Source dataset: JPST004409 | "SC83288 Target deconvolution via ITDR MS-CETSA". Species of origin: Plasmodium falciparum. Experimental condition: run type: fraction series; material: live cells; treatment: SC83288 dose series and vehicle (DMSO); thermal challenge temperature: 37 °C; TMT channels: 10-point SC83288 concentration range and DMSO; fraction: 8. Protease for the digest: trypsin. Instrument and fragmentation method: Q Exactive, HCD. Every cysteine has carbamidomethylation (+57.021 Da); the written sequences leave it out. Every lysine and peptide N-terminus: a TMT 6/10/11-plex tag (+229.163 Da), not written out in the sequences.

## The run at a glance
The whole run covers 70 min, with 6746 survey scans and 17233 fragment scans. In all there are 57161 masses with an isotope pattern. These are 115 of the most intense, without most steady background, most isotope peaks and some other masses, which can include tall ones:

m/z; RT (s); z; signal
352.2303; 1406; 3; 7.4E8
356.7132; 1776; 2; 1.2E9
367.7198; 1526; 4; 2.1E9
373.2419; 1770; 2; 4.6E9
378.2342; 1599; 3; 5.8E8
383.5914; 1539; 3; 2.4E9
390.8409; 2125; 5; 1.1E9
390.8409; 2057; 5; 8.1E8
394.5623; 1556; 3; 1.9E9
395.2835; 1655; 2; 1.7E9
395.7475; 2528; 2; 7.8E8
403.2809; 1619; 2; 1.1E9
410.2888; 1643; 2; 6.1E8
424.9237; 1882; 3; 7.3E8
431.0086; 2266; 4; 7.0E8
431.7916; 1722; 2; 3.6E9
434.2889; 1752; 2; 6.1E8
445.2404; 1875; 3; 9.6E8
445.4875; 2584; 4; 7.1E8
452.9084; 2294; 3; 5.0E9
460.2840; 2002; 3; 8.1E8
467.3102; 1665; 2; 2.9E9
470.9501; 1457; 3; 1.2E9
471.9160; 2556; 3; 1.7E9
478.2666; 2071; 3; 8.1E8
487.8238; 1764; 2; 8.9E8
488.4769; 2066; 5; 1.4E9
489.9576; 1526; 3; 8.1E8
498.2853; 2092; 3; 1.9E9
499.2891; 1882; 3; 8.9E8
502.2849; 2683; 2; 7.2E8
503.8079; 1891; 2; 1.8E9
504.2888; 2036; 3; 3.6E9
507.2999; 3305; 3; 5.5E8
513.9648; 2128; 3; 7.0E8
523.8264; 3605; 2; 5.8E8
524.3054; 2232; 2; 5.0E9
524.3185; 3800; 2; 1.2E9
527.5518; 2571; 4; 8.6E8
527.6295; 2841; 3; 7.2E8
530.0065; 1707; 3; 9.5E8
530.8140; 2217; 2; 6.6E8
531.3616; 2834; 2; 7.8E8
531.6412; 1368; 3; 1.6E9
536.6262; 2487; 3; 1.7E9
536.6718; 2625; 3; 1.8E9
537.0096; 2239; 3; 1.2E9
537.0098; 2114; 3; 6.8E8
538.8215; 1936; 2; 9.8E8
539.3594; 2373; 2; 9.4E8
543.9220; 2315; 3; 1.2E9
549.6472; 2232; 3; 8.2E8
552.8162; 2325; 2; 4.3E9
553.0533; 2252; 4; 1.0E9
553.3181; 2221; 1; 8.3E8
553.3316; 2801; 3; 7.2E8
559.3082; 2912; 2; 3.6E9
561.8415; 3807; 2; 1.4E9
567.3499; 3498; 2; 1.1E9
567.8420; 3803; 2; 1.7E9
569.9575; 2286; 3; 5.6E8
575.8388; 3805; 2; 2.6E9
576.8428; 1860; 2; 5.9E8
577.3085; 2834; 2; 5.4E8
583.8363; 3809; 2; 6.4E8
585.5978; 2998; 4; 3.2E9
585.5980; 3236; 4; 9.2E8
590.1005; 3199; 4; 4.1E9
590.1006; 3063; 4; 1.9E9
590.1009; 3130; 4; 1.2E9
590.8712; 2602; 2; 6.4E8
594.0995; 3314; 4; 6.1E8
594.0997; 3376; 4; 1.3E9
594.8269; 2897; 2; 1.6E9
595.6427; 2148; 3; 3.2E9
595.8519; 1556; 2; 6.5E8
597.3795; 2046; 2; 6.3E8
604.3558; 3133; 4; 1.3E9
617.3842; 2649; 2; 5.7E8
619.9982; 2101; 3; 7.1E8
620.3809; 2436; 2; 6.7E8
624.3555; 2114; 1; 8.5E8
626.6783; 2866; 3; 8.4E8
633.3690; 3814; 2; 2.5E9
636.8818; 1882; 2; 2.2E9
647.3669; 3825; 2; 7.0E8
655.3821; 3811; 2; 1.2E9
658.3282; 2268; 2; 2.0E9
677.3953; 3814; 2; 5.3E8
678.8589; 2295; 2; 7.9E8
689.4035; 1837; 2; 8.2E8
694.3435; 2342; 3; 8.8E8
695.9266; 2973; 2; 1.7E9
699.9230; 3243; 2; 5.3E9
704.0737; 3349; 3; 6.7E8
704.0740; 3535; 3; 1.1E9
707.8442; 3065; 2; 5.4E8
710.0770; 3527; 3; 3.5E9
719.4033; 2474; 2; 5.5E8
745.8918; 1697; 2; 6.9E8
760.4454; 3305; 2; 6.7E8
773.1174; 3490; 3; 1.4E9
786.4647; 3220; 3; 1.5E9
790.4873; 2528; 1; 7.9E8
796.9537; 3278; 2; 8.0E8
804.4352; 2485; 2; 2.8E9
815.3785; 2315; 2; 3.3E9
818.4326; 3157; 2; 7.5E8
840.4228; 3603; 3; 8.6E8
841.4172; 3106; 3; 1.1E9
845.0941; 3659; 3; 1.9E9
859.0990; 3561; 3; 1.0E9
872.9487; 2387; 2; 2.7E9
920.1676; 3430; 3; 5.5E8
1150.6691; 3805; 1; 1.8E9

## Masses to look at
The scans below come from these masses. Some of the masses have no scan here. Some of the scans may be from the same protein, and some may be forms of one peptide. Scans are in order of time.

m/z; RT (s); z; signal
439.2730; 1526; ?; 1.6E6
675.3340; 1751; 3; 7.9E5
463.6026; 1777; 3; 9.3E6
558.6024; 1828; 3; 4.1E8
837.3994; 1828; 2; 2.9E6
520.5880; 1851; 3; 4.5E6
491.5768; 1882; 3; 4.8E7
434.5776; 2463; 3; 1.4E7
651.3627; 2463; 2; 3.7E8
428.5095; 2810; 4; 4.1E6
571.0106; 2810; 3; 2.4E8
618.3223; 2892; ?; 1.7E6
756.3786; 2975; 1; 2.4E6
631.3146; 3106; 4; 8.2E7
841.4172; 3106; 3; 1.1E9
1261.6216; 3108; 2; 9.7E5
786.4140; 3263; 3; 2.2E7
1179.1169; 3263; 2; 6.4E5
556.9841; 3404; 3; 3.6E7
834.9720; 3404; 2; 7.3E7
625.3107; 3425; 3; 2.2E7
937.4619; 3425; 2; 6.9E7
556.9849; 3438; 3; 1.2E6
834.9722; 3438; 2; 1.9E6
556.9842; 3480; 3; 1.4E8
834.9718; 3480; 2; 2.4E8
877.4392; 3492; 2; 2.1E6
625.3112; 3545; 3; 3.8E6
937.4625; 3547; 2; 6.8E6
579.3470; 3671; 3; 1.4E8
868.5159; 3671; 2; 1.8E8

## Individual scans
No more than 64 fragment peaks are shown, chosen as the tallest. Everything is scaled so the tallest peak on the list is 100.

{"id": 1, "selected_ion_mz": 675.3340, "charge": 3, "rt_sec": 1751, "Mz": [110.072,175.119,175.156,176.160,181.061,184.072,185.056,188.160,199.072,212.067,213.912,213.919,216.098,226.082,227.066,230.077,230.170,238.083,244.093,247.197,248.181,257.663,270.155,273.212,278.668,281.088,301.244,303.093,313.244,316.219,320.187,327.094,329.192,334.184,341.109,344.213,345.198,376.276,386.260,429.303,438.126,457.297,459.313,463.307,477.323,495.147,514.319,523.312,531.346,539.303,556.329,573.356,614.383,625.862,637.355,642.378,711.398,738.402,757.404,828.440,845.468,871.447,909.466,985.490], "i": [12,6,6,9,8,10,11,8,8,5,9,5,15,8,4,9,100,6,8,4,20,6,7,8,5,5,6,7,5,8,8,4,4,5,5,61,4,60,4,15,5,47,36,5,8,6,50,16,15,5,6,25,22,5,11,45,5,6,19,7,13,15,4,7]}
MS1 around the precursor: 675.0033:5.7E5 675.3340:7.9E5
Fragment ions: 376.28: y1; 523.31: y2; 637.36: y3; 738.40: y4; 909.47: y6; 344.21: b1; 457.30: b2; 514.32: b3; 642.38: b4; 757.40: b5; 871.45: b6; 985.49: b7; 459.31: y2-CH4SO; 573.36: y3-CH4SO; 845.47: y6-CH4SO; 316.22: a1; 429.30: a2; 614.38: a4; 216.10: int(NT); 230.08: int(N(deam)N); 244.09: int(QN(deam)); 230.17: tag ion
Candidate peptides: {"NLGQN(deam)NNEGNTNM(ox)K as its M+1 isotope": "85%"}

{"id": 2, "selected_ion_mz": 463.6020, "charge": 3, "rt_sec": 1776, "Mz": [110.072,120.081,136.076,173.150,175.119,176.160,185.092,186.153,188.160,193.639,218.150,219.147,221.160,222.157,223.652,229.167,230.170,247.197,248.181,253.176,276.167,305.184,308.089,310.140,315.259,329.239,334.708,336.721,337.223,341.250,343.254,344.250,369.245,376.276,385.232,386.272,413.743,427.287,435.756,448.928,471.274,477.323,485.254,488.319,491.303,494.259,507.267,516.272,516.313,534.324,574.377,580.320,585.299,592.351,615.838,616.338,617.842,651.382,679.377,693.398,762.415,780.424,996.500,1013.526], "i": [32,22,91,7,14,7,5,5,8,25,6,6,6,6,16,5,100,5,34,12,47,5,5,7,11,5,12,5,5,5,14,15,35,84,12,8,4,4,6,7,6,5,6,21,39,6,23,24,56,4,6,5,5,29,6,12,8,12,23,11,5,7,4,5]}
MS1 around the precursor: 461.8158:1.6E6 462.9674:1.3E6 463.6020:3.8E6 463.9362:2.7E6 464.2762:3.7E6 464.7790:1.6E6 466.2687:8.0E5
Fragment ions: 376.28: y1; 491.30: y2; 592.35: y3; 693.40: y4; 386.27: b1; 193.64: b1++; 1013.53: b6; 507.27: b6++; 516.31: b2-NH3; 679.38: b3-NH3; 780.42: b4-NH3; 996.50: b6-NH3; 120.08: F immonium; 136.08: Y immonium; 230.17: tag ion
Candidate peptides: {"RFYTTDK": "98%"}

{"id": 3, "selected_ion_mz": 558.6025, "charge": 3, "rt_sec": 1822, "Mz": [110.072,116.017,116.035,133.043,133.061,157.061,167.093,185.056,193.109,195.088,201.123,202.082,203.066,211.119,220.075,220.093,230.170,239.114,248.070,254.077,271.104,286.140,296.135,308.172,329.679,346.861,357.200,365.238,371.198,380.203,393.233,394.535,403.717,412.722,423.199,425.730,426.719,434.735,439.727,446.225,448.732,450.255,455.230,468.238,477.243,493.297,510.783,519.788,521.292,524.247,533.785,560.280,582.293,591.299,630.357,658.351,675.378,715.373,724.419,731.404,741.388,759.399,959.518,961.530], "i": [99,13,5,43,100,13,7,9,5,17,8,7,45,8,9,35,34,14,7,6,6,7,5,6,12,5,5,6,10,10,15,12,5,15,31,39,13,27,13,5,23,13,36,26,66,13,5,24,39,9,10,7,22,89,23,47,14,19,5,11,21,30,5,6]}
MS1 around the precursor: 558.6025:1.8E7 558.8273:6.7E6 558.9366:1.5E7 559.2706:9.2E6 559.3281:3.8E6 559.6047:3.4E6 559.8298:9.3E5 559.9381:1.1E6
Fragment ions: 133.06: y1; 220.09: y2; 393.23: b1; 450.26: b2; 521.29: b3; 658.35: b4; 329.68: b4++; 759.40: b5; 380.20: b5++; 448.73: b6++; 477.24: b7++; 533.79: b8++; 591.30: b9++; 116.04: y1-NH3; 202.08: y2-H2O; 203.07: y2-NH3; 741.39: b5-H2O; 371.20: b5-H2O++; 439.73: b6-H2O++; 468.24: b7-H2O++; 582.29: b9-H2O++; 365.24: a1; 493.30: a3; 630.36: a4; 731.40: a5; 167.09: int(HG-CO); 195.09: int(HG); 211.12: int(HT-CO); 220.08: int(CS-CO); 239.11: int(HT); 248.07: int(CS); 286.14: int(GID); 296.14: int(THG); 308.17: int(HGI); 423.20: int(HGID); 110.07: H immonium; 133.04: C(cam) immonium; 230.17: tag ion
Candidate peptides: {"YGAHTHGIDICSN": "99%"}

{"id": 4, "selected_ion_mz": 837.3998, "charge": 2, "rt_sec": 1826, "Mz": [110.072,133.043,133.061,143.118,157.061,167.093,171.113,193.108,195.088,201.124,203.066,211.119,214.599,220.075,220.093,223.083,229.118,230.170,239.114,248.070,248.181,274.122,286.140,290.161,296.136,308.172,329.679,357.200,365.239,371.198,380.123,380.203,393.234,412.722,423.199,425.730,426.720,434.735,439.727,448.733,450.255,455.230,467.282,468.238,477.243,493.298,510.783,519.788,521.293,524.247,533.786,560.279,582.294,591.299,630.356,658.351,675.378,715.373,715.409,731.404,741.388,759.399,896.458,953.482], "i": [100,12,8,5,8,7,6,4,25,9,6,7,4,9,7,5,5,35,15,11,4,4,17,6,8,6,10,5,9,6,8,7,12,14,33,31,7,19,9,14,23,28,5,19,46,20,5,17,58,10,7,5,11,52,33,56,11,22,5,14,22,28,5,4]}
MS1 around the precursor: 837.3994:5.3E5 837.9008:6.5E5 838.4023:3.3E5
Same neutral mass as scan 3, at another charge and at about the same time. Shared peaks include scan 3's b4, b5, b6++, b7++, b8++, b9++, y1 and y2.
Fragment ions: 133.06: y1; 220.09: y2; 380.12: y3; 393.23: b1; 450.26: b2; 521.29: b3; 658.35: b4; 759.40: b5; 896.46: b6; 448.73: b6++; 953.48: b7; 477.24: b7++; 533.79: b8++; 591.30: b9++; 203.07: y2-NH3; 741.39: b5-H2O; 439.73: b6-H2O++; 468.24: b7-H2O++; 582.29: b9-H2O++; 365.24: a1; 493.30: a3; 630.36: a4; 731.40: a5; 143.12: int(GI-CO); 167.09: int(HG-CO); 171.11: int(GI); 195.09: int(HG); 201.12: int(ID-CO); 211.12: int(HT-CO); 220.08: int(CS-CO); 229.12: int(ID); 239.11: int(HT); 248.07: int(CS); 274.12: int(IC); 286.14: int(GID); 296.14: int(THG); 308.17: int(HGI); 423.20: int(HGID); 110.07: H immonium; 133.04: C(cam) immonium; 230.17: tag ion
Candidate peptides: {"YGAHTHGIDICSN": "99%"}

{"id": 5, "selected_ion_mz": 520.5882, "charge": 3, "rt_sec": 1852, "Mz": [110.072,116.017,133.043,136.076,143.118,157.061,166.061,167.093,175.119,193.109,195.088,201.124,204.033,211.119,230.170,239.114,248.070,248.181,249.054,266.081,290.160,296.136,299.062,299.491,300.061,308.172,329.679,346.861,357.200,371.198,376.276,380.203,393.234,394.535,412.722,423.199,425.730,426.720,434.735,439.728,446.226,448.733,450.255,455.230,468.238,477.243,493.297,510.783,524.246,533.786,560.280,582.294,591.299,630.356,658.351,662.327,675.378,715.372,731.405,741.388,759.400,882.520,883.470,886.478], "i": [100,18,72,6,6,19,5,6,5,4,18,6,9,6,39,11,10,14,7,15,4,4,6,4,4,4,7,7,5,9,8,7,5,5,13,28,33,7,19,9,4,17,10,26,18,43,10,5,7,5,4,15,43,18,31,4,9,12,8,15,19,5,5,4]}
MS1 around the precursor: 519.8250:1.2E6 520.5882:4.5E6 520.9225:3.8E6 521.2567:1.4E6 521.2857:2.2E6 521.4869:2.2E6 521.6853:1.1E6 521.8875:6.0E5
Against scan 4, the neutral mass is about 114.04 Da lighter. Shared peaks include that scan's b1, b2, b4, b5, b6++, b7++, b8++ and b9++. Shifted by that mass: scan 4's y3 to 266.08 (y2 here).
Fragment ions: 266.08: y2; 393.23: b1; 450.26: b2; 658.35: b4; 329.68: b4++; 759.40: b5; 380.20: b5++; 448.73: b6++; 477.24: b7++; 533.79: b8++; 591.30: b9++; 248.07: y2-H2O; 741.39: b5-H2O; 371.20: b5-H2O++; 439.73: b6-H2O++; 468.24: b7-H2O++; 582.29: b9-H2O++; 493.30: a3; 630.36: a4; 731.41: a5; 167.09: int(HG-CO); 195.09: int(HG); 211.12: int(HT-CO); 239.11: int(HT); 296.14: int(THG); 308.17: int(HGI); 423.20: int(HGID); 110.07: H immonium; 133.04: C(cam) immonium; 136.08: Y immonium; 230.17: tag ion
Candidate peptides: {"YGAHTHGIDICS": "99%"}

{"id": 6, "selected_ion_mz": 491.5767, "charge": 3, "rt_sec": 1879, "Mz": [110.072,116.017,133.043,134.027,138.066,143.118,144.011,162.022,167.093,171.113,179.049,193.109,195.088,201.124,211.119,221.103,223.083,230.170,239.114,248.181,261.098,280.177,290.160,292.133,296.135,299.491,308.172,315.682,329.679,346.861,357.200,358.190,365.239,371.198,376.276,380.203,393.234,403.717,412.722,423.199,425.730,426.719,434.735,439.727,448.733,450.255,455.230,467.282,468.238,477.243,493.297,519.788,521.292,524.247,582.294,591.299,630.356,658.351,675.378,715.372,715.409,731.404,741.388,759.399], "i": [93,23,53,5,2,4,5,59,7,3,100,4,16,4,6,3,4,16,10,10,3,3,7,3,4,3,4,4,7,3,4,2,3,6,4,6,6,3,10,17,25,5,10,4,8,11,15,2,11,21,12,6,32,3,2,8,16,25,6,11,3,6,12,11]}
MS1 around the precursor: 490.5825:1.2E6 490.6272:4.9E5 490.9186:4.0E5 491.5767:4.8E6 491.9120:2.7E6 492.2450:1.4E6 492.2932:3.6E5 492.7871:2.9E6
Relative to scan 5, this peptide measures about 87.03 Da lighter. The peaks in common include that scan's b2, b4, b4++, b5, b5++, b6++, b7++ and b9++. Shifted by that mass: that scan's y2 to 179.05 (y1 here).
Fragment ions: 179.05: y1; 292.13: y2; 393.23: b1; 450.26: b2; 521.29: b3; 658.35: b4; 329.68: b4++; 759.40: b5; 380.20: b5++; 448.73: b6++; 477.24: b7++; 591.30: b9++; 741.39: b5-H2O; 371.20: b5-H2O++; 439.73: b6-H2O++; 468.24: b7-H2O++; 582.29: b9-H2O++; 365.24: a1; 493.30: a3; 630.36: a4; 731.40: a5; 143.12: int(GI-CO); 167.09: int(HG-CO); 171.11: int(GI); 195.09: int(HG); 211.12: int(HT-CO); 221.10: int(HT-H2O); 239.11: int(HT); 296.14: int(THG); 308.17: int(HGI); 423.20: int(HGID); 110.07: H immonium; 133.04: C(cam) immonium; 230.17: tag ion
Candidate peptides: {"YGAHTHGIDIC": "99%"}

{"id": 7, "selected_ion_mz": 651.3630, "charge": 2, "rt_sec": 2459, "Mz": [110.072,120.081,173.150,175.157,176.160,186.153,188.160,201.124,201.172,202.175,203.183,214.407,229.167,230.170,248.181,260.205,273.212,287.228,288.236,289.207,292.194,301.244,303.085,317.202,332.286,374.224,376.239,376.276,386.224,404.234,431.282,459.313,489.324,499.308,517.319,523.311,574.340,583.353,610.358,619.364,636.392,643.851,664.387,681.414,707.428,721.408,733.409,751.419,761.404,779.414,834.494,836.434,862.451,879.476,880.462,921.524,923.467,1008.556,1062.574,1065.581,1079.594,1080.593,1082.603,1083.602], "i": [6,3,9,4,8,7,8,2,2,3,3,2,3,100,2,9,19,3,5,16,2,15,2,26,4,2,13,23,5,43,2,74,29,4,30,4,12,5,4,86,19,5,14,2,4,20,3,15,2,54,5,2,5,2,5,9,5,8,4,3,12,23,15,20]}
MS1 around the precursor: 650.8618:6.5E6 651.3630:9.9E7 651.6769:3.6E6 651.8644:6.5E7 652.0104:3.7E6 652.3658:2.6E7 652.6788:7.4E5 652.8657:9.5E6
Fragment ions: 376.28: y1; 523.31: y2; 317.20: b1; 404.23: b2; 517.32: b3; 664.39: b4; 779.41: b5; 459.31: y2-CH4SO; 574.34: y3-CH4SO; 721.41: y4-CH4SO; 834.49: y5-CH4SO; 921.52: y6-CH4SO; 386.22: b2-H2O; 499.31: b3-H2O; 761.40: b5-H2O; 862.45: b6-CH4SO; 289.21: a1; 376.24: a2; 489.32: a3; 636.39: a4; 751.42: a5; 619.36: precursor-CH4SO++; 120.08: F immonium; 230.17: tag ion
Candidate peptides: {"SSIFDM(ox)K": "99%"}

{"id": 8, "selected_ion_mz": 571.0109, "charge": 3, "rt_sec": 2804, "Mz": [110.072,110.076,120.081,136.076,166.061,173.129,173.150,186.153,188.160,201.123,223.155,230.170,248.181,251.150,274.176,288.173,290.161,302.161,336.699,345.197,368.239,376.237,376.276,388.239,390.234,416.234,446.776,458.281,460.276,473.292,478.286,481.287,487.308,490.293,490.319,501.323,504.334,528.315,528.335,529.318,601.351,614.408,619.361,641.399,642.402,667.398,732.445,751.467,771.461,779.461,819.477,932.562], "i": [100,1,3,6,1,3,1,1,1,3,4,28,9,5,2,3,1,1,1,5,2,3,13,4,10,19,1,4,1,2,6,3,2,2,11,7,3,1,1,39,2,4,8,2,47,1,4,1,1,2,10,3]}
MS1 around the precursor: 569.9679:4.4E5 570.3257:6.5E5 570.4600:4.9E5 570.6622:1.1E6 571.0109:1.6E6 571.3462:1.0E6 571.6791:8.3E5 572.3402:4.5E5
Fragment ions: 376.28: y1; 490.32: y2; 619.36: y3; 732.45: y4; 819.48: y5; 932.56: y6; 345.20: b1; 416.23: b2; 529.32: b3; 642.40: b4; 779.46: b5; 390.23: b5++; 446.78: b6++; 490.29: b7++; 473.29: y2-NH3; 601.35: y3-H2O; 481.29: b7-H2O++; 388.24: a2; 501.32: a3; 614.41: a4; 751.47: a5; 173.13: int(LS-CO); 201.12: int(LS); 223.16: int(LH-CO); 251.15: int(LH); 110.07: H immonium; 230.17: tag ion
Candidate peptides: {"DAILHLSLENK": "99%"}

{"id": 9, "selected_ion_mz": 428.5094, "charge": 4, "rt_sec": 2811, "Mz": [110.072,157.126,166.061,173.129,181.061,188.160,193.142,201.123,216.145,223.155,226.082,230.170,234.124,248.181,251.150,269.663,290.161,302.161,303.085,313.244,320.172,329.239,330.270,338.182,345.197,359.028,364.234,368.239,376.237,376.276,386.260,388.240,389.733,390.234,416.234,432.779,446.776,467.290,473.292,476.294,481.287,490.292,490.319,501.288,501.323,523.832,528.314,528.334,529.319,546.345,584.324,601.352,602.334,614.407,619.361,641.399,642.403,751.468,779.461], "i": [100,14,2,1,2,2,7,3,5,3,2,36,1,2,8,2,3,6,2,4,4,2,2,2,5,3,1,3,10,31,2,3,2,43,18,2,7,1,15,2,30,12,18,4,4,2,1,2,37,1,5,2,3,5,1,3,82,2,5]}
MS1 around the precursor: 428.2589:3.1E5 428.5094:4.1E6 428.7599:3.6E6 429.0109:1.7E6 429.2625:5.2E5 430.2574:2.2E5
Same neutral mass as scan 8, in a different charge state and at about the same time. The peaks in common include that scan's b4, b5, b5++, b6++, b7++, y1, y2 and y3.
Fragment ions: 376.28: y1; 490.32: y2; 619.36: y3; 345.20: b1; 416.23: b2; 529.32: b3; 642.40: b4; 779.46: b5; 390.23: b5++; 446.78: b6++; 490.29: b7++; 473.29: y2-NH3; 601.35: y3-H2O; 602.33: y3-NH3; 481.29: b7-H2O++; 388.24: a2; 501.32: a3; 614.41: a4; 751.47: a5; 173.13: int(LS-CO); 201.12: int(LS); 223.16: int(LH-CO); 251.15: int(LH); 320.17: int(HLS-H2O); 338.18: int(HLS); 364.23: int(ILH); 110.07: H immonium; 230.17: tag ion
Candidate peptides: {"DAILHLSLENK": "99%"}

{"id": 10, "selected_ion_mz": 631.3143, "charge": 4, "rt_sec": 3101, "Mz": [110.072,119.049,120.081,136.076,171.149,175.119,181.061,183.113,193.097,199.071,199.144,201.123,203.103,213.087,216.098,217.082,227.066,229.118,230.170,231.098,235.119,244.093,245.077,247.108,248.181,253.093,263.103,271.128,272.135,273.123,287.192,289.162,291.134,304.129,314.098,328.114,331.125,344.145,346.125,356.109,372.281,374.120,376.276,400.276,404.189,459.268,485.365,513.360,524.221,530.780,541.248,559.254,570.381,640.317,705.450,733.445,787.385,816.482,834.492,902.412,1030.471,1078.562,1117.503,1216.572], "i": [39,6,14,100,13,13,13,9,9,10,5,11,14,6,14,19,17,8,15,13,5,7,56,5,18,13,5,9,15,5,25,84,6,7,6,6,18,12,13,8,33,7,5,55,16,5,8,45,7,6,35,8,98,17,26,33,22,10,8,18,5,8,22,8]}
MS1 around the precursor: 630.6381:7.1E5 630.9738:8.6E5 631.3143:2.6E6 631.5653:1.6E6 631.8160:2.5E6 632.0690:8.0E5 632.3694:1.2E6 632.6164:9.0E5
Fragment ions: 175.12: y1; 289.16: y2; 404.19: y3; 541.25: y4; 271.13: y4++; 640.32: y5; 787.39: y6; 902.41: y7; 1030.47: y8; 1117.50: y9; 559.25: y9++; 1216.57: y10; 287.19: b1; 400.28: b2; 513.36: b3; 570.38: b4; 733.45: b5; 834.49: b6; 1078.56: b8; 272.14: y2-NH3; 524.22: y4-NH3; 816.48: b6-H2O; 372.28: a2; 485.37: a3; 705.45: a5; 171.15: int(VV-CO); 199.14: int(VV); 201.12: int(EV-CO); 203.10: int(TE-CO); 213.09: int(TE-H2O); 216.10: int(SQ); 217.08: int(ED-CO); 227.07: int(ED-H2O); 229.12: int(EV); 231.10: int(TE); 244.09: int(QD); 245.08: int(ED); 253.09: int(HD); 263.10: int(DF); 328.11: int(TED-H2O); 331.13: int(SQD); 344.15: int(DEV); 346.13: int(TED); 356.11: int(EDE-H2O); 374.12: int(EDE); 110.07: H immonium; 120.08: F immonium; 136.08: Y immonium; 230.17: tag ion
Candidate peptides: {"GILGYTEDEVVSQDFVHDNR": "99%"}

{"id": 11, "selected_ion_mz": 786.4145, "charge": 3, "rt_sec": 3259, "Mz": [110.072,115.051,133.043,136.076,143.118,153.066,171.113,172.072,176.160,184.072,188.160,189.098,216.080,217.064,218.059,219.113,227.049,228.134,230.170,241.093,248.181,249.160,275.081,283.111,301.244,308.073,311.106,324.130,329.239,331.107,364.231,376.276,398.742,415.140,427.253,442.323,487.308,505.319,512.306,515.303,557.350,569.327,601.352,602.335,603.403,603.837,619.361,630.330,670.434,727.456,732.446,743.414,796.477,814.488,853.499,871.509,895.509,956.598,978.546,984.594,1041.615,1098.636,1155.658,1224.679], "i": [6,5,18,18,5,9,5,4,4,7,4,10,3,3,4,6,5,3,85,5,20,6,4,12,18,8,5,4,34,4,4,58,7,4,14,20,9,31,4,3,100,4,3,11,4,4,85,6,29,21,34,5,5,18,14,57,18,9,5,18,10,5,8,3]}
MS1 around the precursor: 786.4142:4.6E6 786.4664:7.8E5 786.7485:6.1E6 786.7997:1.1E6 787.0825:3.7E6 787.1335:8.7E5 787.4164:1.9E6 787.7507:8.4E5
Fragment ions: 376.28: y1; 505.32: y2; 619.36: y3; 732.45: y4; 895.51: y5; 329.24: b1; 442.32: b2; 557.35: b3; 670.43: b4; 727.46: b5; 814.49: b6; 871.51: b7; 984.59: b8; 1041.62: b9; 1098.64: b10; 1155.66: b11; 487.31: y2-H2O; 601.35: y3-H2O; 602.34: y3-NH3; 978.55: y6-CH4SO; 796.48: b6-H2O; 853.50: b7-H2O; 301.24: a1; 956.60: a8; 115.05: int(GG); 143.12: int(IG-CO); 171.11: int(IG); 172.07: int(GGG); 218.06: int(GC); 228.13: int(IN); 275.08: int(GGC); 283.11: int(M(ox)Y-CO); 308.07: int(CM(ox)); 311.11: int(M(ox)Y); 133.04: C(cam) immonium; 136.08: Y immonium; 230.17: tag ion
Candidate peptides: {"VLDIGSGLGGGCM(ox)YINEK": "99%"}

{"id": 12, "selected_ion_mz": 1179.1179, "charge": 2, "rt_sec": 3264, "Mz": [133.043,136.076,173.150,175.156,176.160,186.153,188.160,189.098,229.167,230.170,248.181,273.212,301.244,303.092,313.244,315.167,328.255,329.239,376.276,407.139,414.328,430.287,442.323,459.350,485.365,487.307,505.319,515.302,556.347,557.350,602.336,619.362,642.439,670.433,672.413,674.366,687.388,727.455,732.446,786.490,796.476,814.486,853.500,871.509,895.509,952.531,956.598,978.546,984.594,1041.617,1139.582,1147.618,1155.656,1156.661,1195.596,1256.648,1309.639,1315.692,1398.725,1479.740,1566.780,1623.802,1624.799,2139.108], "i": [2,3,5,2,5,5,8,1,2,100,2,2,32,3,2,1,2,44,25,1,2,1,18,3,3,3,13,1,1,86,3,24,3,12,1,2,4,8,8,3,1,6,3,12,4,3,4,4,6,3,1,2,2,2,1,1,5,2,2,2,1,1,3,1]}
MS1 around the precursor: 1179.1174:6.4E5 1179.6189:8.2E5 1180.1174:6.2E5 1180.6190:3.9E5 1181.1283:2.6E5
Same neutral mass as scan 11, at another charge and at about the same time. Shared peaks include scan 11's b8, b9, b11, y1, y2, y3, y4 and y5.
Fragment ions: 376.28: y1; 505.32: y2; 619.36: y3; 732.45: y4; 895.51: y5; 329.24: b1; 442.32: b2; 557.35: b3; 670.43: b4; 727.46: b5; 814.49: b6; 871.51: b7; 984.59: b8; 1041.62: b9; 1155.66: b11; 1315.69: b12; 487.31: y2-H2O; 602.34: y3-NH3; 978.55: y6-CH4SO; 1195.60: y8-CH4SO; 1309.64: y10-CH4SO; 1479.74: y12-CH4SO; 1566.78: y13-CH4SO; 1623.80: y14-CH4SO; 796.48: b6-H2O; 853.50: b7-H2O; 1398.73: b13-CH4SO; 301.24: a1; 414.33: a2; 642.44: a4; 786.49: a6; 956.60: a8; 315.17: int(IGSG); 133.04: C(cam) immonium; 136.08: Y immonium; 230.17: tag ion; 1156.66: b11 M+1; 1624.80: y14-CH4SO M+1
Candidate peptides: {"VLDIGSGLGGGCM(ox)YINEK": "99%"}

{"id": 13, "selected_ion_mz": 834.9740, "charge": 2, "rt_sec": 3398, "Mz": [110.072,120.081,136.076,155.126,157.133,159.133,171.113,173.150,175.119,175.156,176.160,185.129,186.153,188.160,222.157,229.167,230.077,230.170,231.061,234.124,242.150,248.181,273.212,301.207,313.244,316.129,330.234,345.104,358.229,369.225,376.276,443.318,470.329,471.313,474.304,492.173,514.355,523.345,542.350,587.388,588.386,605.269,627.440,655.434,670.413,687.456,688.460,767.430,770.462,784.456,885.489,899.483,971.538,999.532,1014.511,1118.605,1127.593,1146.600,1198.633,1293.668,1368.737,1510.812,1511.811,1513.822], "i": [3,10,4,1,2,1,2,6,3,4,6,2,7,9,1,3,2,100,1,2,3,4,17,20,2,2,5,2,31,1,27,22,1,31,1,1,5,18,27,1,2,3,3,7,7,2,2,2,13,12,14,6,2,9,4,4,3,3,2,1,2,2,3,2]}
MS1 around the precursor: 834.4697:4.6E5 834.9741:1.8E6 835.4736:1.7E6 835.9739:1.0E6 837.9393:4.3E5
Fragment ions: 376.28: y1; 523.35: y2; 670.41: y3; 784.46: y4; 899.48: y5; 1014.51: y6; 1127.59: y7; 1198.63: y8; 1368.74: y10; 301.21: b1; 358.23: b2; 471.31: b3; 542.35: b4; 655.43: b5; 770.46: b6; 885.49: b7; 999.53: b8; 1146.60: b9; 1293.67: b10; 767.43: y4-NH3; 273.21: a1; 330.23: a2; 443.32: a3; 514.36: a4; 627.44: a5; 971.54: a8; 1118.61: a9; 157.13: int(LA-CO); 171.11: int(GL); 185.13: int(LA); 230.08: int(DN); 231.06: int(N(deam)D); 242.15: int(GLA); 345.10: int(N(deam)DN); 492.17: int(N(deam)DNF); 120.08: F immonium; 230.17: tag ion
Candidate peptides: {"AGLALN(deam)DNFFK": "99%"}

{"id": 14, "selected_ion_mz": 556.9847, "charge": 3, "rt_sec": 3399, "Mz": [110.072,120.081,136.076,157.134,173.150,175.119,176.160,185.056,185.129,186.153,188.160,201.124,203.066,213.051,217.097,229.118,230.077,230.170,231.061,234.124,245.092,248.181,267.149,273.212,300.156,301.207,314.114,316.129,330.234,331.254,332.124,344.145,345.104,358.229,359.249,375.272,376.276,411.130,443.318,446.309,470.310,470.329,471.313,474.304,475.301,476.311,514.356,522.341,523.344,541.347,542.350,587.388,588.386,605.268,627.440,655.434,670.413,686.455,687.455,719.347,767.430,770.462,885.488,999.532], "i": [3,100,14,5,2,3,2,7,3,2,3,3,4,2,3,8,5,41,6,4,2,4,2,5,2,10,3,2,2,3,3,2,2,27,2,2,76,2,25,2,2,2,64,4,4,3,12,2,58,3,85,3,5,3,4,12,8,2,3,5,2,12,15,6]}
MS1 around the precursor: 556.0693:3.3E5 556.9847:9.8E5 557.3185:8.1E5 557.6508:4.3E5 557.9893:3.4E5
Same neutral mass as scan 13, in a different charge state and at about the same time. Shared peaks include scan 13's b4, b5, b6, b7, b8, y1, y2 and y3.
Fragment ions: 376.28: y1; 523.34: y2; 670.41: y3; 301.21: b1; 358.23: b2; 471.31: b3; 542.35: b4; 655.43: b5; 770.46: b6; 885.49: b7; 999.53: b8; 359.25: y1-NH3; 767.43: y4-NH3; 273.21: a1; 330.23: a2; 443.32: a3; 514.36: a4; 627.44: a5; 157.13: int(LA-CO); 185.13: int(LA); 201.12: int(LN(deam)-CO); 203.07: int(N(deam)D-CO); 229.12: int(LN(deam)); 230.08: int(DN); 231.06: int(N(deam)D); 300.16: int(ALN(deam)); 344.15: int(LN(deam)D); 345.10: int(N(deam)DN); 120.08: F immonium; 230.17: tag ion
Candidate peptides: {"AGLALN(deam)DNFFK": "99%"}

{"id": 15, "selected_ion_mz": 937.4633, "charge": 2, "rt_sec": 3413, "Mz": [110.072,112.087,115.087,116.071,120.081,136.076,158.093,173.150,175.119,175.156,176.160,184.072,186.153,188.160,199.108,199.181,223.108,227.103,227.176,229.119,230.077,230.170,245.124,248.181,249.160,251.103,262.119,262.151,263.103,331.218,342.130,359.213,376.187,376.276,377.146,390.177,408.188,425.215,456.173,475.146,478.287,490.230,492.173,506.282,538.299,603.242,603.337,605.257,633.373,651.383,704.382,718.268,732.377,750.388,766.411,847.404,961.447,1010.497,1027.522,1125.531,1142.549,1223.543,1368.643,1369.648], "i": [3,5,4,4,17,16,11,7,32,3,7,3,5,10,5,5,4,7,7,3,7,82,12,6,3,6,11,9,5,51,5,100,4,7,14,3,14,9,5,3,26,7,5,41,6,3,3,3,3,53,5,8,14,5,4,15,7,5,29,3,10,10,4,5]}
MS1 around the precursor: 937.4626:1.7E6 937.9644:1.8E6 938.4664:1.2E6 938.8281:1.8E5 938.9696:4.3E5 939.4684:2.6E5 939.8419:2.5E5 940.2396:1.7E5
Fragment ions: 175.12: y1; 262.15: y2; 425.22: y3; 538.30: y4; 651.38: y5; 766.41: y6; 1027.52: y8; 1142.55: y9; 1368.64: y11; 359.21: b1; 506.28: b2; 603.34: b3; 732.38: b4; 847.40: b5; 961.45: b6; 1223.54: b8; 158.09: y1-NH3; 245.12: y2-NH3; 408.19: y3-NH3; 633.37: y5-H2O; 1010.50: y8-NH3; 1125.53: y9-NH3; 331.22: a1; 478.29: a2; 704.38: a4; 199.11: int(PE-CO); 199.18: int(LI-CO); 223.11: int(YS-CO); 227.10: int(PE); 227.18: int(LI); 229.12: int(DL); 230.08: int(N(deam)N); 251.10: int(YS); 262.12: int(NF); 263.10: int(FD); 342.13: int(PEN(deam)); 376.19: int(FDL); 377.15: int(N(deam)NF); 456.17: int(PEN(deam)N); 490.23: int(NFDL); 492.17: int(N(deam)NFD); 603.24: int(PEN(deam)NF); 718.27: int(PEN(deam)NFD); 112.09: R-NH3 immonium; 120.08: F immonium; 136.08: Y immonium; 230.17: tag ion; 1369.65: y11 M+1
Candidate peptides: {"EFPEN(deam)NFDLIYSR": "99%"}

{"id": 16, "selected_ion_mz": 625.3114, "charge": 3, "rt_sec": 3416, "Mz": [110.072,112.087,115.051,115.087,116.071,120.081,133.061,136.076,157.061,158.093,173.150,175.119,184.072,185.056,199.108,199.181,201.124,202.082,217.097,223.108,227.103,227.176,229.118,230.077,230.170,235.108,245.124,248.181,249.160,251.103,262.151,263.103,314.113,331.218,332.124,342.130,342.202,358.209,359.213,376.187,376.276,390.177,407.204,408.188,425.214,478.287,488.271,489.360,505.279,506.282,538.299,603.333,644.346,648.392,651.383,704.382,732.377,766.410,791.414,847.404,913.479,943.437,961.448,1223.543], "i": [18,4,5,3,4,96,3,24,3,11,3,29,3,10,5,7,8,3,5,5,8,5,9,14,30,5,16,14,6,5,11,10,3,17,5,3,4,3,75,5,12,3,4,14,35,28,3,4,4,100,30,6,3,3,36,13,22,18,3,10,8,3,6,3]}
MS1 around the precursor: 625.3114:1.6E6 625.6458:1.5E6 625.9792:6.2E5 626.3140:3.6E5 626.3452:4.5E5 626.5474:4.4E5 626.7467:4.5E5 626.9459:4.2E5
Same neutral mass as scan 15, in a different charge state and at about the same time. The peaks in common include that scan's b6, b8, y1, y2, y3, y4, y5 and y6.
Fragment ions: 175.12: y1; 262.15: y2; 425.21: y3; 538.30: y4; 651.38: y5; 766.41: y6; 913.48: y7; 359.21: b1; 506.28: b2; 603.33: b3; 732.38: b4; 847.40: b5; 961.45: b6; 1223.54: b8; 158.09: y1-NH3; 245.12: y2-NH3; 407.20: y3-H2O; 408.19: y3-NH3; 488.27: b2-H2O; 943.44: b6-H2O; 331.22: a1; 478.29: a2; 704.38: a4; 199.11: int(PE-CO); 199.18: int(LI-CO); 201.12: int(DL-CO); 202.08: int(N(deam)N-CO); 223.11: int(YS-CO); 227.10: int(PE); 227.18: int(LI); 229.12: int(DL); 230.08: int(N(deam)N); 235.11: int(FD-CO); 251.10: int(YS); 263.10: int(FD); 342.13: int(PEN(deam)); 342.20: int(DLI); 376.19: int(FDL); 112.09: R-NH3 immonium; 120.08: F immonium; 136.08: Y immonium; 230.17: tag ion
Candidate peptides: {"EFPEN(deam)NFDLIYSR": "95%"}

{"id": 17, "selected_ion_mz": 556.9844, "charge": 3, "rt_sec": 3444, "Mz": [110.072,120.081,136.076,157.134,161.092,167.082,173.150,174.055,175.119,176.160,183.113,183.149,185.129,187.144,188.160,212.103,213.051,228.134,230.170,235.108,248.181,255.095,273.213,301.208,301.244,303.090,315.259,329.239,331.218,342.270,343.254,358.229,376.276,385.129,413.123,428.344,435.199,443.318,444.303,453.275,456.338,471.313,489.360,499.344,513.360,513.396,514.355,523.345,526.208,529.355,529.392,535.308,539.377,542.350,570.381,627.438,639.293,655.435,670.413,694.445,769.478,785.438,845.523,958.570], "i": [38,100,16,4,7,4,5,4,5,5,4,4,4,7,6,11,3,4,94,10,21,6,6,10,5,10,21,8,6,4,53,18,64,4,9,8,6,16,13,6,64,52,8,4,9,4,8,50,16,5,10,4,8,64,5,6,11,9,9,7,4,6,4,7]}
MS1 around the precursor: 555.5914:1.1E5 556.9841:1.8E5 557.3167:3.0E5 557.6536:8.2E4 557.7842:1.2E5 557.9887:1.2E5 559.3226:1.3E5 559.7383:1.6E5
Same precursor as scan 14. A modification may sit on another residue here, which would move the fragments between the two sites. Shared peaks include scan 14's b1, b2, b3, b4, b5, y1, y2 and y3.
Fragment ions: 376.28: y1; 523.35: y2; 670.41: y3; 785.44: y4; 301.21: b1; 358.23: b2; 471.31: b3; 542.35: b4; 655.44: b5; 769.48: b6; 273.21: a1; 443.32: a3; 514.36: a4; 627.44: a5; 157.13: int(LA-CO); 185.13: int(LA); 228.13: int(LN); 120.08: F immonium; 230.17: tag ion
Candidate peptides: {"AGLALNDN(deam)FFK": "90%"}

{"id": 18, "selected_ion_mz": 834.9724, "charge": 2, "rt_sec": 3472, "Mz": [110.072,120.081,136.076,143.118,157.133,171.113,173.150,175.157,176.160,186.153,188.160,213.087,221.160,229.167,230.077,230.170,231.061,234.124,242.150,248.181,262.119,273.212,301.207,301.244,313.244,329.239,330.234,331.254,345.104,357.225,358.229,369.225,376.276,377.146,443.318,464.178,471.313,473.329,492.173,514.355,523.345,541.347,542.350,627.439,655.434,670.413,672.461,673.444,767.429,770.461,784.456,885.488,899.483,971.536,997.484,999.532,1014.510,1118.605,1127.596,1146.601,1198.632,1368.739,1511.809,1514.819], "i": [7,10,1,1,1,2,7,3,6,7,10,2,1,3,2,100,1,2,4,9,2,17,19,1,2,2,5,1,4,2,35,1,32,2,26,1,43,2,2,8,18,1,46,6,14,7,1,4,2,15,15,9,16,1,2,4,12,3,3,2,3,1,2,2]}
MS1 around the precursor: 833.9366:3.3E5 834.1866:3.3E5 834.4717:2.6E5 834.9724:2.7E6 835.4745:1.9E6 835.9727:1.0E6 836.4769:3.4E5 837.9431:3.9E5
The same neutral mass as scan 17, at another charge and at about the same time. A modification may sit on another residue here, which would move the fragments between the two sites. The peaks in common include scan 17's b1, b2, b3, b4, b5, y1, y2 and y3.
Fragment ions: 376.28: y1; 523.35: y2; 670.41: y3; 784.46: y4; 899.48: y5; 1014.51: y6; 1127.60: y7; 1198.63: y8; 1368.74: y10; 301.21: b1; 358.23: b2; 471.31: b3; 542.35: b4; 655.43: b5; 770.46: b6; 885.49: b7; 999.53: b8; 1146.60: b9; 767.43: y4-NH3; 997.48: y6-NH3; 273.21: a1; 330.23: a2; 443.32: a3; 514.36: a4; 627.44: a5; 971.54: a8; 1118.61: a9; 143.12: int(GL-CO); 171.11: int(GL); 230.08: int(DN); 231.06: int(N(deam)D); 234.12: int(NF-CO); 242.15: int(GLA); 262.12: int(NF); 345.10: int(N(deam)DN); 377.15: int(DNF); 492.17: int(N(deam)DNF); 120.08: F immonium; 230.17: tag ion
Candidate peptides: {"AGLALN(deam)DNFFK": "99%"}

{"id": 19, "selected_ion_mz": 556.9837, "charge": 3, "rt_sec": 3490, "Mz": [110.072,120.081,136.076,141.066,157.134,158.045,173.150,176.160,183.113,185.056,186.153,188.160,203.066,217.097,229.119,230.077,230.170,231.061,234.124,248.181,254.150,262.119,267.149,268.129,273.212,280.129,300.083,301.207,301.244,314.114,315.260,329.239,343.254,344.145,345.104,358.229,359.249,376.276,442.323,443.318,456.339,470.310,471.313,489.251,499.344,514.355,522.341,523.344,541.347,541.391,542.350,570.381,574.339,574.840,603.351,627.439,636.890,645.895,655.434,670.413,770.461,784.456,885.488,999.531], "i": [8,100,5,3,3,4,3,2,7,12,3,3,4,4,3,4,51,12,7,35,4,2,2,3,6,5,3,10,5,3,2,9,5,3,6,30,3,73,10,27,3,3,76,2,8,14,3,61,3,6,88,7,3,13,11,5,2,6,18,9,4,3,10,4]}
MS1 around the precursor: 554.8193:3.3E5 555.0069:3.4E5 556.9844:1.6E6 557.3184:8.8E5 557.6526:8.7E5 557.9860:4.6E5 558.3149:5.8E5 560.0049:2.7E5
The same neutral mass as scan 18, in a different charge state and at about the same time. Shared peaks include that scan's b5, b6, b7, b8, y1, y2, y3 and y4.
Fragment ions: 376.28: y1; 523.34: y2; 670.41: y3; 784.46: y4; 301.21: b1; 358.23: b2; 471.31: b3; 542.35: b4; 655.43: b5; 770.46: b6; 885.49: b7; 999.53: b8; 359.25: y1-NH3; 273.21: a1; 443.32: a3; 514.36: a4; 627.44: a5; 203.07: int(N(deam)D-CO); 229.12: int(LN(deam)); 230.08: int(DN); 231.06: int(N(deam)D); 234.12: int(NF-CO); 262.12: int(NF); 344.15: int(LN(deam)D); 345.10: int(N(deam)DN); 120.08: F immonium; 230.17: tag ion
Candidate peptides: {"AGLALN(deam)DNFFK": "99%"}

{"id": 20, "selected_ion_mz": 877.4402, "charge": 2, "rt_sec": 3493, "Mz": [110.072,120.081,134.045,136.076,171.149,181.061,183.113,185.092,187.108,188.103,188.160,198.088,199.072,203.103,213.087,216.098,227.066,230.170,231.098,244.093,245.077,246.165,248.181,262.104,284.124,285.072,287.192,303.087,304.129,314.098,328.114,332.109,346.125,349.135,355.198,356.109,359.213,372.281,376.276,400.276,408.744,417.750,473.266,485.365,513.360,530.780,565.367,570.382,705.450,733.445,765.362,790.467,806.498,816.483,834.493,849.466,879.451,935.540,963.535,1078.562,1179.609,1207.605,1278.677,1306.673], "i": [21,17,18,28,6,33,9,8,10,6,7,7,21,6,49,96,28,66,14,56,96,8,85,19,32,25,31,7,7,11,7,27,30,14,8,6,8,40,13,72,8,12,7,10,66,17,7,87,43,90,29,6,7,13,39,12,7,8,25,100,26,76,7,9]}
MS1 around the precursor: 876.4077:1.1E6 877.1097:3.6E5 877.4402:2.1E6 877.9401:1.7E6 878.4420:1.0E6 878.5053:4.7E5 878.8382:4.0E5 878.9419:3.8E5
Against scan 10, this peptide measures about 768.36 Da lighter. Shared peaks include scan 10's b1, b2, b3, b4, b5, b6 and b8. Shifted by that mass: that scan's y7 to 134.05 (y1 here), y8 to 262.10 (y2 here), y9 to 349.14 (y3 here).
Fragment ions: 134.05: y1; 262.10: y2; 349.14: y3; 287.19: b1; 400.28: b2; 513.36: b3; 570.38: b4; 733.45: b5; 834.49: b6; 963.54: b7; 1078.56: b8; 1207.61: b9; 1306.67: b10; 244.09: y2-H2O; 245.08: y2-NH3; 332.11: y3-NH3; 816.48: b6-H2O; 372.28: a2; 485.37: a3; 705.45: a5; 806.50: a6; 935.54: a7; 1179.61: a9; 1278.68: a10; 187.11: int(VS); 188.10: int(SQ-CO); 198.09: int(SQ-H2O); 203.10: int(TE-CO); 213.09: int(TE-H2O); 216.10: int(SQ); 231.10: int(TE); 328.11: int(TED-H2O); 346.13: int(TED); 136.08: Y immonium; 230.17: tag ion
Candidate peptides: {"GILGYTEDEVVSQD": "99%"}

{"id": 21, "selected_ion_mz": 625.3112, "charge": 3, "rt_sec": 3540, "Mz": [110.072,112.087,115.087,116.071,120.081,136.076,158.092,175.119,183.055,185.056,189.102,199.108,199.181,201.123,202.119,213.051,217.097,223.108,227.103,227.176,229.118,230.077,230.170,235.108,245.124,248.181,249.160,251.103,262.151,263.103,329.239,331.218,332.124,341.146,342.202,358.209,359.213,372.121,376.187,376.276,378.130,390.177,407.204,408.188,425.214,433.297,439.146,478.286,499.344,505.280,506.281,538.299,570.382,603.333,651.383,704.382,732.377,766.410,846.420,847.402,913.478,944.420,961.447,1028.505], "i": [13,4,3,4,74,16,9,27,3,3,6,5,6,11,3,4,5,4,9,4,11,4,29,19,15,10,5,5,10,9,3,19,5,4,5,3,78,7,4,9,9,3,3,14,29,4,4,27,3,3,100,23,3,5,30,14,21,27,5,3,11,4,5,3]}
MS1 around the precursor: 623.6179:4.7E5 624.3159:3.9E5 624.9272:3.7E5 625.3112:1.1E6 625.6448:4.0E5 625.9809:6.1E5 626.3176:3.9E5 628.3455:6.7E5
Same neutral mass as scan 15, in a different charge state, but 2 min later. A modification may sit on another residue here, which would move the fragments between the two sites. The peaks in common include scan 15's b4, b6, y1, y2, y3, y4, y5 and y6.
Fragment ions: 175.12: y1; 262.15: y2; 425.21: y3; 538.30: y4; 651.38: y5; 766.41: y6; 913.48: y7; 1028.51: y8; 359.21: b1; 506.28: b2; 603.33: b3; 732.38: b4; 846.42: b5; 961.45: b6; 158.09: y1-NH3; 245.12: y2-NH3; 407.20: y3-H2O; 408.19: y3-NH3; 944.42: b6-NH3; 331.22: a1; 478.29: a2; 704.38: a4; 199.11: int(PE-CO); 199.18: int(LI-CO); 201.12: int(DL-CO); 223.11: int(YS-CO); 227.10: int(PE); 227.18: int(LI); 229.12: int(DL); 230.08: int(NN(deam)); 235.11: int(N(deam)F-CO); 251.10: int(YS); 263.10: int(N(deam)F); 341.15: int(PEN); 342.20: int(DLI); 376.19: int(FDL); 378.13: int(N(deam)FD); 112.09: R-NH3 immonium; 120.08: F immonium; 136.08: Y immonium; 230.17: tag ion
Candidate peptides: {"EFPENN(deam)FDLIYSR": "95%"}

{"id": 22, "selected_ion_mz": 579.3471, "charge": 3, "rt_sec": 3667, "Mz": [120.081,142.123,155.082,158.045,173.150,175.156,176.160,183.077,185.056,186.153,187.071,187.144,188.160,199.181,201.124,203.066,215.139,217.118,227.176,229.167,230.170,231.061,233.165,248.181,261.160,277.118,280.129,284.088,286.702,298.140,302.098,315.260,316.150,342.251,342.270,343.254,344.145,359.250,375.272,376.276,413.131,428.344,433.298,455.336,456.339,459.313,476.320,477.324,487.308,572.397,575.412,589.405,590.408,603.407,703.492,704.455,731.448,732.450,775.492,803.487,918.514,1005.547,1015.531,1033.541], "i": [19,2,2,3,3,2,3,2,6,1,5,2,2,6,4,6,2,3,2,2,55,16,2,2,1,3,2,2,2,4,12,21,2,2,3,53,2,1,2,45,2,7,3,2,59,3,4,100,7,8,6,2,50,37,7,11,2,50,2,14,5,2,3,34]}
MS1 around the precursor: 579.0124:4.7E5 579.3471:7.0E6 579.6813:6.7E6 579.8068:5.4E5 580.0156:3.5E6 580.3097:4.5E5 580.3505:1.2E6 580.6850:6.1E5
Fragment ions: 376.28: y1; 477.32: y2; 590.41: y3; 703.49: y4; 343.25: b1; 456.34: b2; 603.41: b3; 732.45: b4; 803.49: b5; 918.51: b6; 1033.54: b7; 359.25: y1-NH3; 459.31: y2-H2O; 572.40: y3-H2O; 286.70: y3-H2O++; 1015.53: b7-H2O; 315.26: a1; 428.34: a2; 575.41: a3; 704.46: a4; 775.49: a5; 1005.55: a7; 187.07: int(AN(deam)); 187.14: int(LT-CO); 199.18: int(IL-CO); 203.07: int(N(deam)D-CO); 215.14: int(LT); 227.18: int(IL); 231.06: int(N(deam)D); 233.17: int(IF-CO); 261.16: int(IF); 277.12: int(FE); 302.10: int(AN(deam)D); 344.15: int(N(deam)DI); 120.08: F immonium; 230.17: tag ion
Candidate peptides: {"IIFEAN(deam)DILTK": "99%"}

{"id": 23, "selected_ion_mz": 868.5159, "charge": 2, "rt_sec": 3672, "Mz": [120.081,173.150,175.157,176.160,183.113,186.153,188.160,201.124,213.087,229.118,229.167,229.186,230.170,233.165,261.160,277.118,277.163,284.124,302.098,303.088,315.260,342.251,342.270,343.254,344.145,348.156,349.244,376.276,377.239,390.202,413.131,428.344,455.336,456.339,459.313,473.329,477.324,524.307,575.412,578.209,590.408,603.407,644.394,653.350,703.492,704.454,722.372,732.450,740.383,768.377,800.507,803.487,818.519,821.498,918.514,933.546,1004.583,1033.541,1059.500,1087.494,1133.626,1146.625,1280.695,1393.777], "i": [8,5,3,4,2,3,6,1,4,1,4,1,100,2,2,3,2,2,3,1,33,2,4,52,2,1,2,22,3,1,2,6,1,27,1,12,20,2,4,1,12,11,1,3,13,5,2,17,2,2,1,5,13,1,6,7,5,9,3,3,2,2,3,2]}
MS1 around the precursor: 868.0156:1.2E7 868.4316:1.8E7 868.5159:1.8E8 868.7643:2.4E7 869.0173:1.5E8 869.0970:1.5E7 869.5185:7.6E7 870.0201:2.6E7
Same neutral mass as scan 22, at another charge and at about the same time. The peaks in common include that scan's b4, b5, b6, b7, y1, y2, y3 and y4.
Fragment ions: 376.28: y1; 477.32: y2; 590.41: y3; 703.49: y4; 818.52: y5; 933.55: y6; 1004.58: y7; 1133.63: y8; 1280.70: y9; 1393.78: y10; 343.25: b1; 456.34: b2; 603.41: b3; 732.45: b4; 803.49: b5; 918.51: b6; 1033.54: b7; 1146.63: b8; 459.31: y2-H2O; 800.51: y5-H2O; 315.26: a1; 428.34: a2; 575.41: a3; 704.45: a4; 201.12: int(DI-CO); 229.12: int(DI); 233.17: int(IF-CO); 261.16: int(IF); 277.12: int(FE); 302.10: int(AN(deam)D); 344.15: int(N(deam)DI); 348.16: int(FEA); 390.20: int(IFE); 120.08: F immonium; 230.17: tag ion
Candidate peptides: {"IIFEAN(deam)DILTK": "99%"}

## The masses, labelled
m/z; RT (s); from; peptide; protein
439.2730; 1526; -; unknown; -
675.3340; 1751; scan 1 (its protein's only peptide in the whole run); NLGQN(deam)NNEGNTNM(ox)K as its M+1 isotope; MAL13P1.336 (rests on one peptide)
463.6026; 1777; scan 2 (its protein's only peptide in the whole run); RFYTTDK; Uncharacterized protein (C6KT49) (rests on one peptide)
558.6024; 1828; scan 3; YGAHTHGIDICSN; PMT
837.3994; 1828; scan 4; YGAHTHGIDICSN; PMT
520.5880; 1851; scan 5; YGAHTHGIDICS; PMT
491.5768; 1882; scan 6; YGAHTHGIDIC; PMT
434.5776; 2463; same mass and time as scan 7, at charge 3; SSIFDM(ox)K; Glyceraldehyde-3-phosphate dehydrogenase (Q8T6B1)
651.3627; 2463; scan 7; SSIFDM(ox)K; Glyceraldehyde-3-phosphate dehydrogenase (Q8T6B1)
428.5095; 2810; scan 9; DAILHLSLENK; PMT
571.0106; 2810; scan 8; DAILHLSLENK; PMT
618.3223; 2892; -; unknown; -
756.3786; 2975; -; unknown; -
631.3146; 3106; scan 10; GILGYTEDEVVSQDFVHDNR; Glyceraldehyde-3-phosphate dehydrogenase (Q8T6B1)
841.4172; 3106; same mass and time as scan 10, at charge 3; GILGYTEDEVVSQDFVHDNR; Glyceraldehyde-3-phosphate dehydrogenase (Q8T6B1)
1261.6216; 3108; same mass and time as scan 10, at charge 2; GILGYTEDEVVSQDFVHDNR; Glyceraldehyde-3-phosphate dehydrogenase (Q8T6B1)
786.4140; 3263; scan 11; VLDIGSGLGGGCM(ox)YINEK; PMT
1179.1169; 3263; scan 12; VLDIGSGLGGGCM(ox)YINEK; PMT
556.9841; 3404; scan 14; AGLALN(deam)DNFFK; Glyceraldehyde-3-phosphate dehydrogenase (Q8T6B1)
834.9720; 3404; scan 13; AGLALN(deam)DNFFK; Glyceraldehyde-3-phosphate dehydrogenase (Q8T6B1)
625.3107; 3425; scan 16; EFPEN(deam)NFDLIYSR; PMT
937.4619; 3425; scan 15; EFPEN(deam)NFDLIYSR; PMT
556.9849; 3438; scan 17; AGLALNDN(deam)FFK; Glyceraldehyde-3-phosphate dehydrogenase (Q8T6B1)
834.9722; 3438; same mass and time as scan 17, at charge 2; AGLALNDN(deam)FFK; Glyceraldehyde-3-phosphate dehydrogenase (Q8T6B1)
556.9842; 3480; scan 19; AGLALN(deam)DNFFK; Glyceraldehyde-3-phosphate dehydrogenase (Q8T6B1)
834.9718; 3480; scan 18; AGLALN(deam)DNFFK; Glyceraldehyde-3-phosphate dehydrogenase (Q8T6B1)
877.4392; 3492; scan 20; GILGYTEDEVVSQD; Glyceraldehyde-3-phosphate dehydrogenase (Q8T6B1)
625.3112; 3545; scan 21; EFPENN(deam)FDLIYSR; PMT
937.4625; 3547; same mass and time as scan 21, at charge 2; EFPENN(deam)FDLIYSR; PMT
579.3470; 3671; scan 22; IIFEAN(deam)DILTK; PMT
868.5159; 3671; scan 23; IIFEAN(deam)DILTK; PMT

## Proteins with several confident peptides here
- Scans 3, 4, 5, 6, 8, 9, 11, 12, 15, 16, 21, 22 and 23: 7 peptides of Phosphoethanolamine N-methyltransferase (PMT, Q8IDQ9). These scans cover residues 59-89 and 104-138 of its 266 residues.
- Scans 7, 10, 13, 14, 17, 18, 19 and 20: 4 peptides of Glyceraldehyde-3-phosphate dehydrogenase (Q8T6B1). These scans cover residues 275-312 of its 337 residues.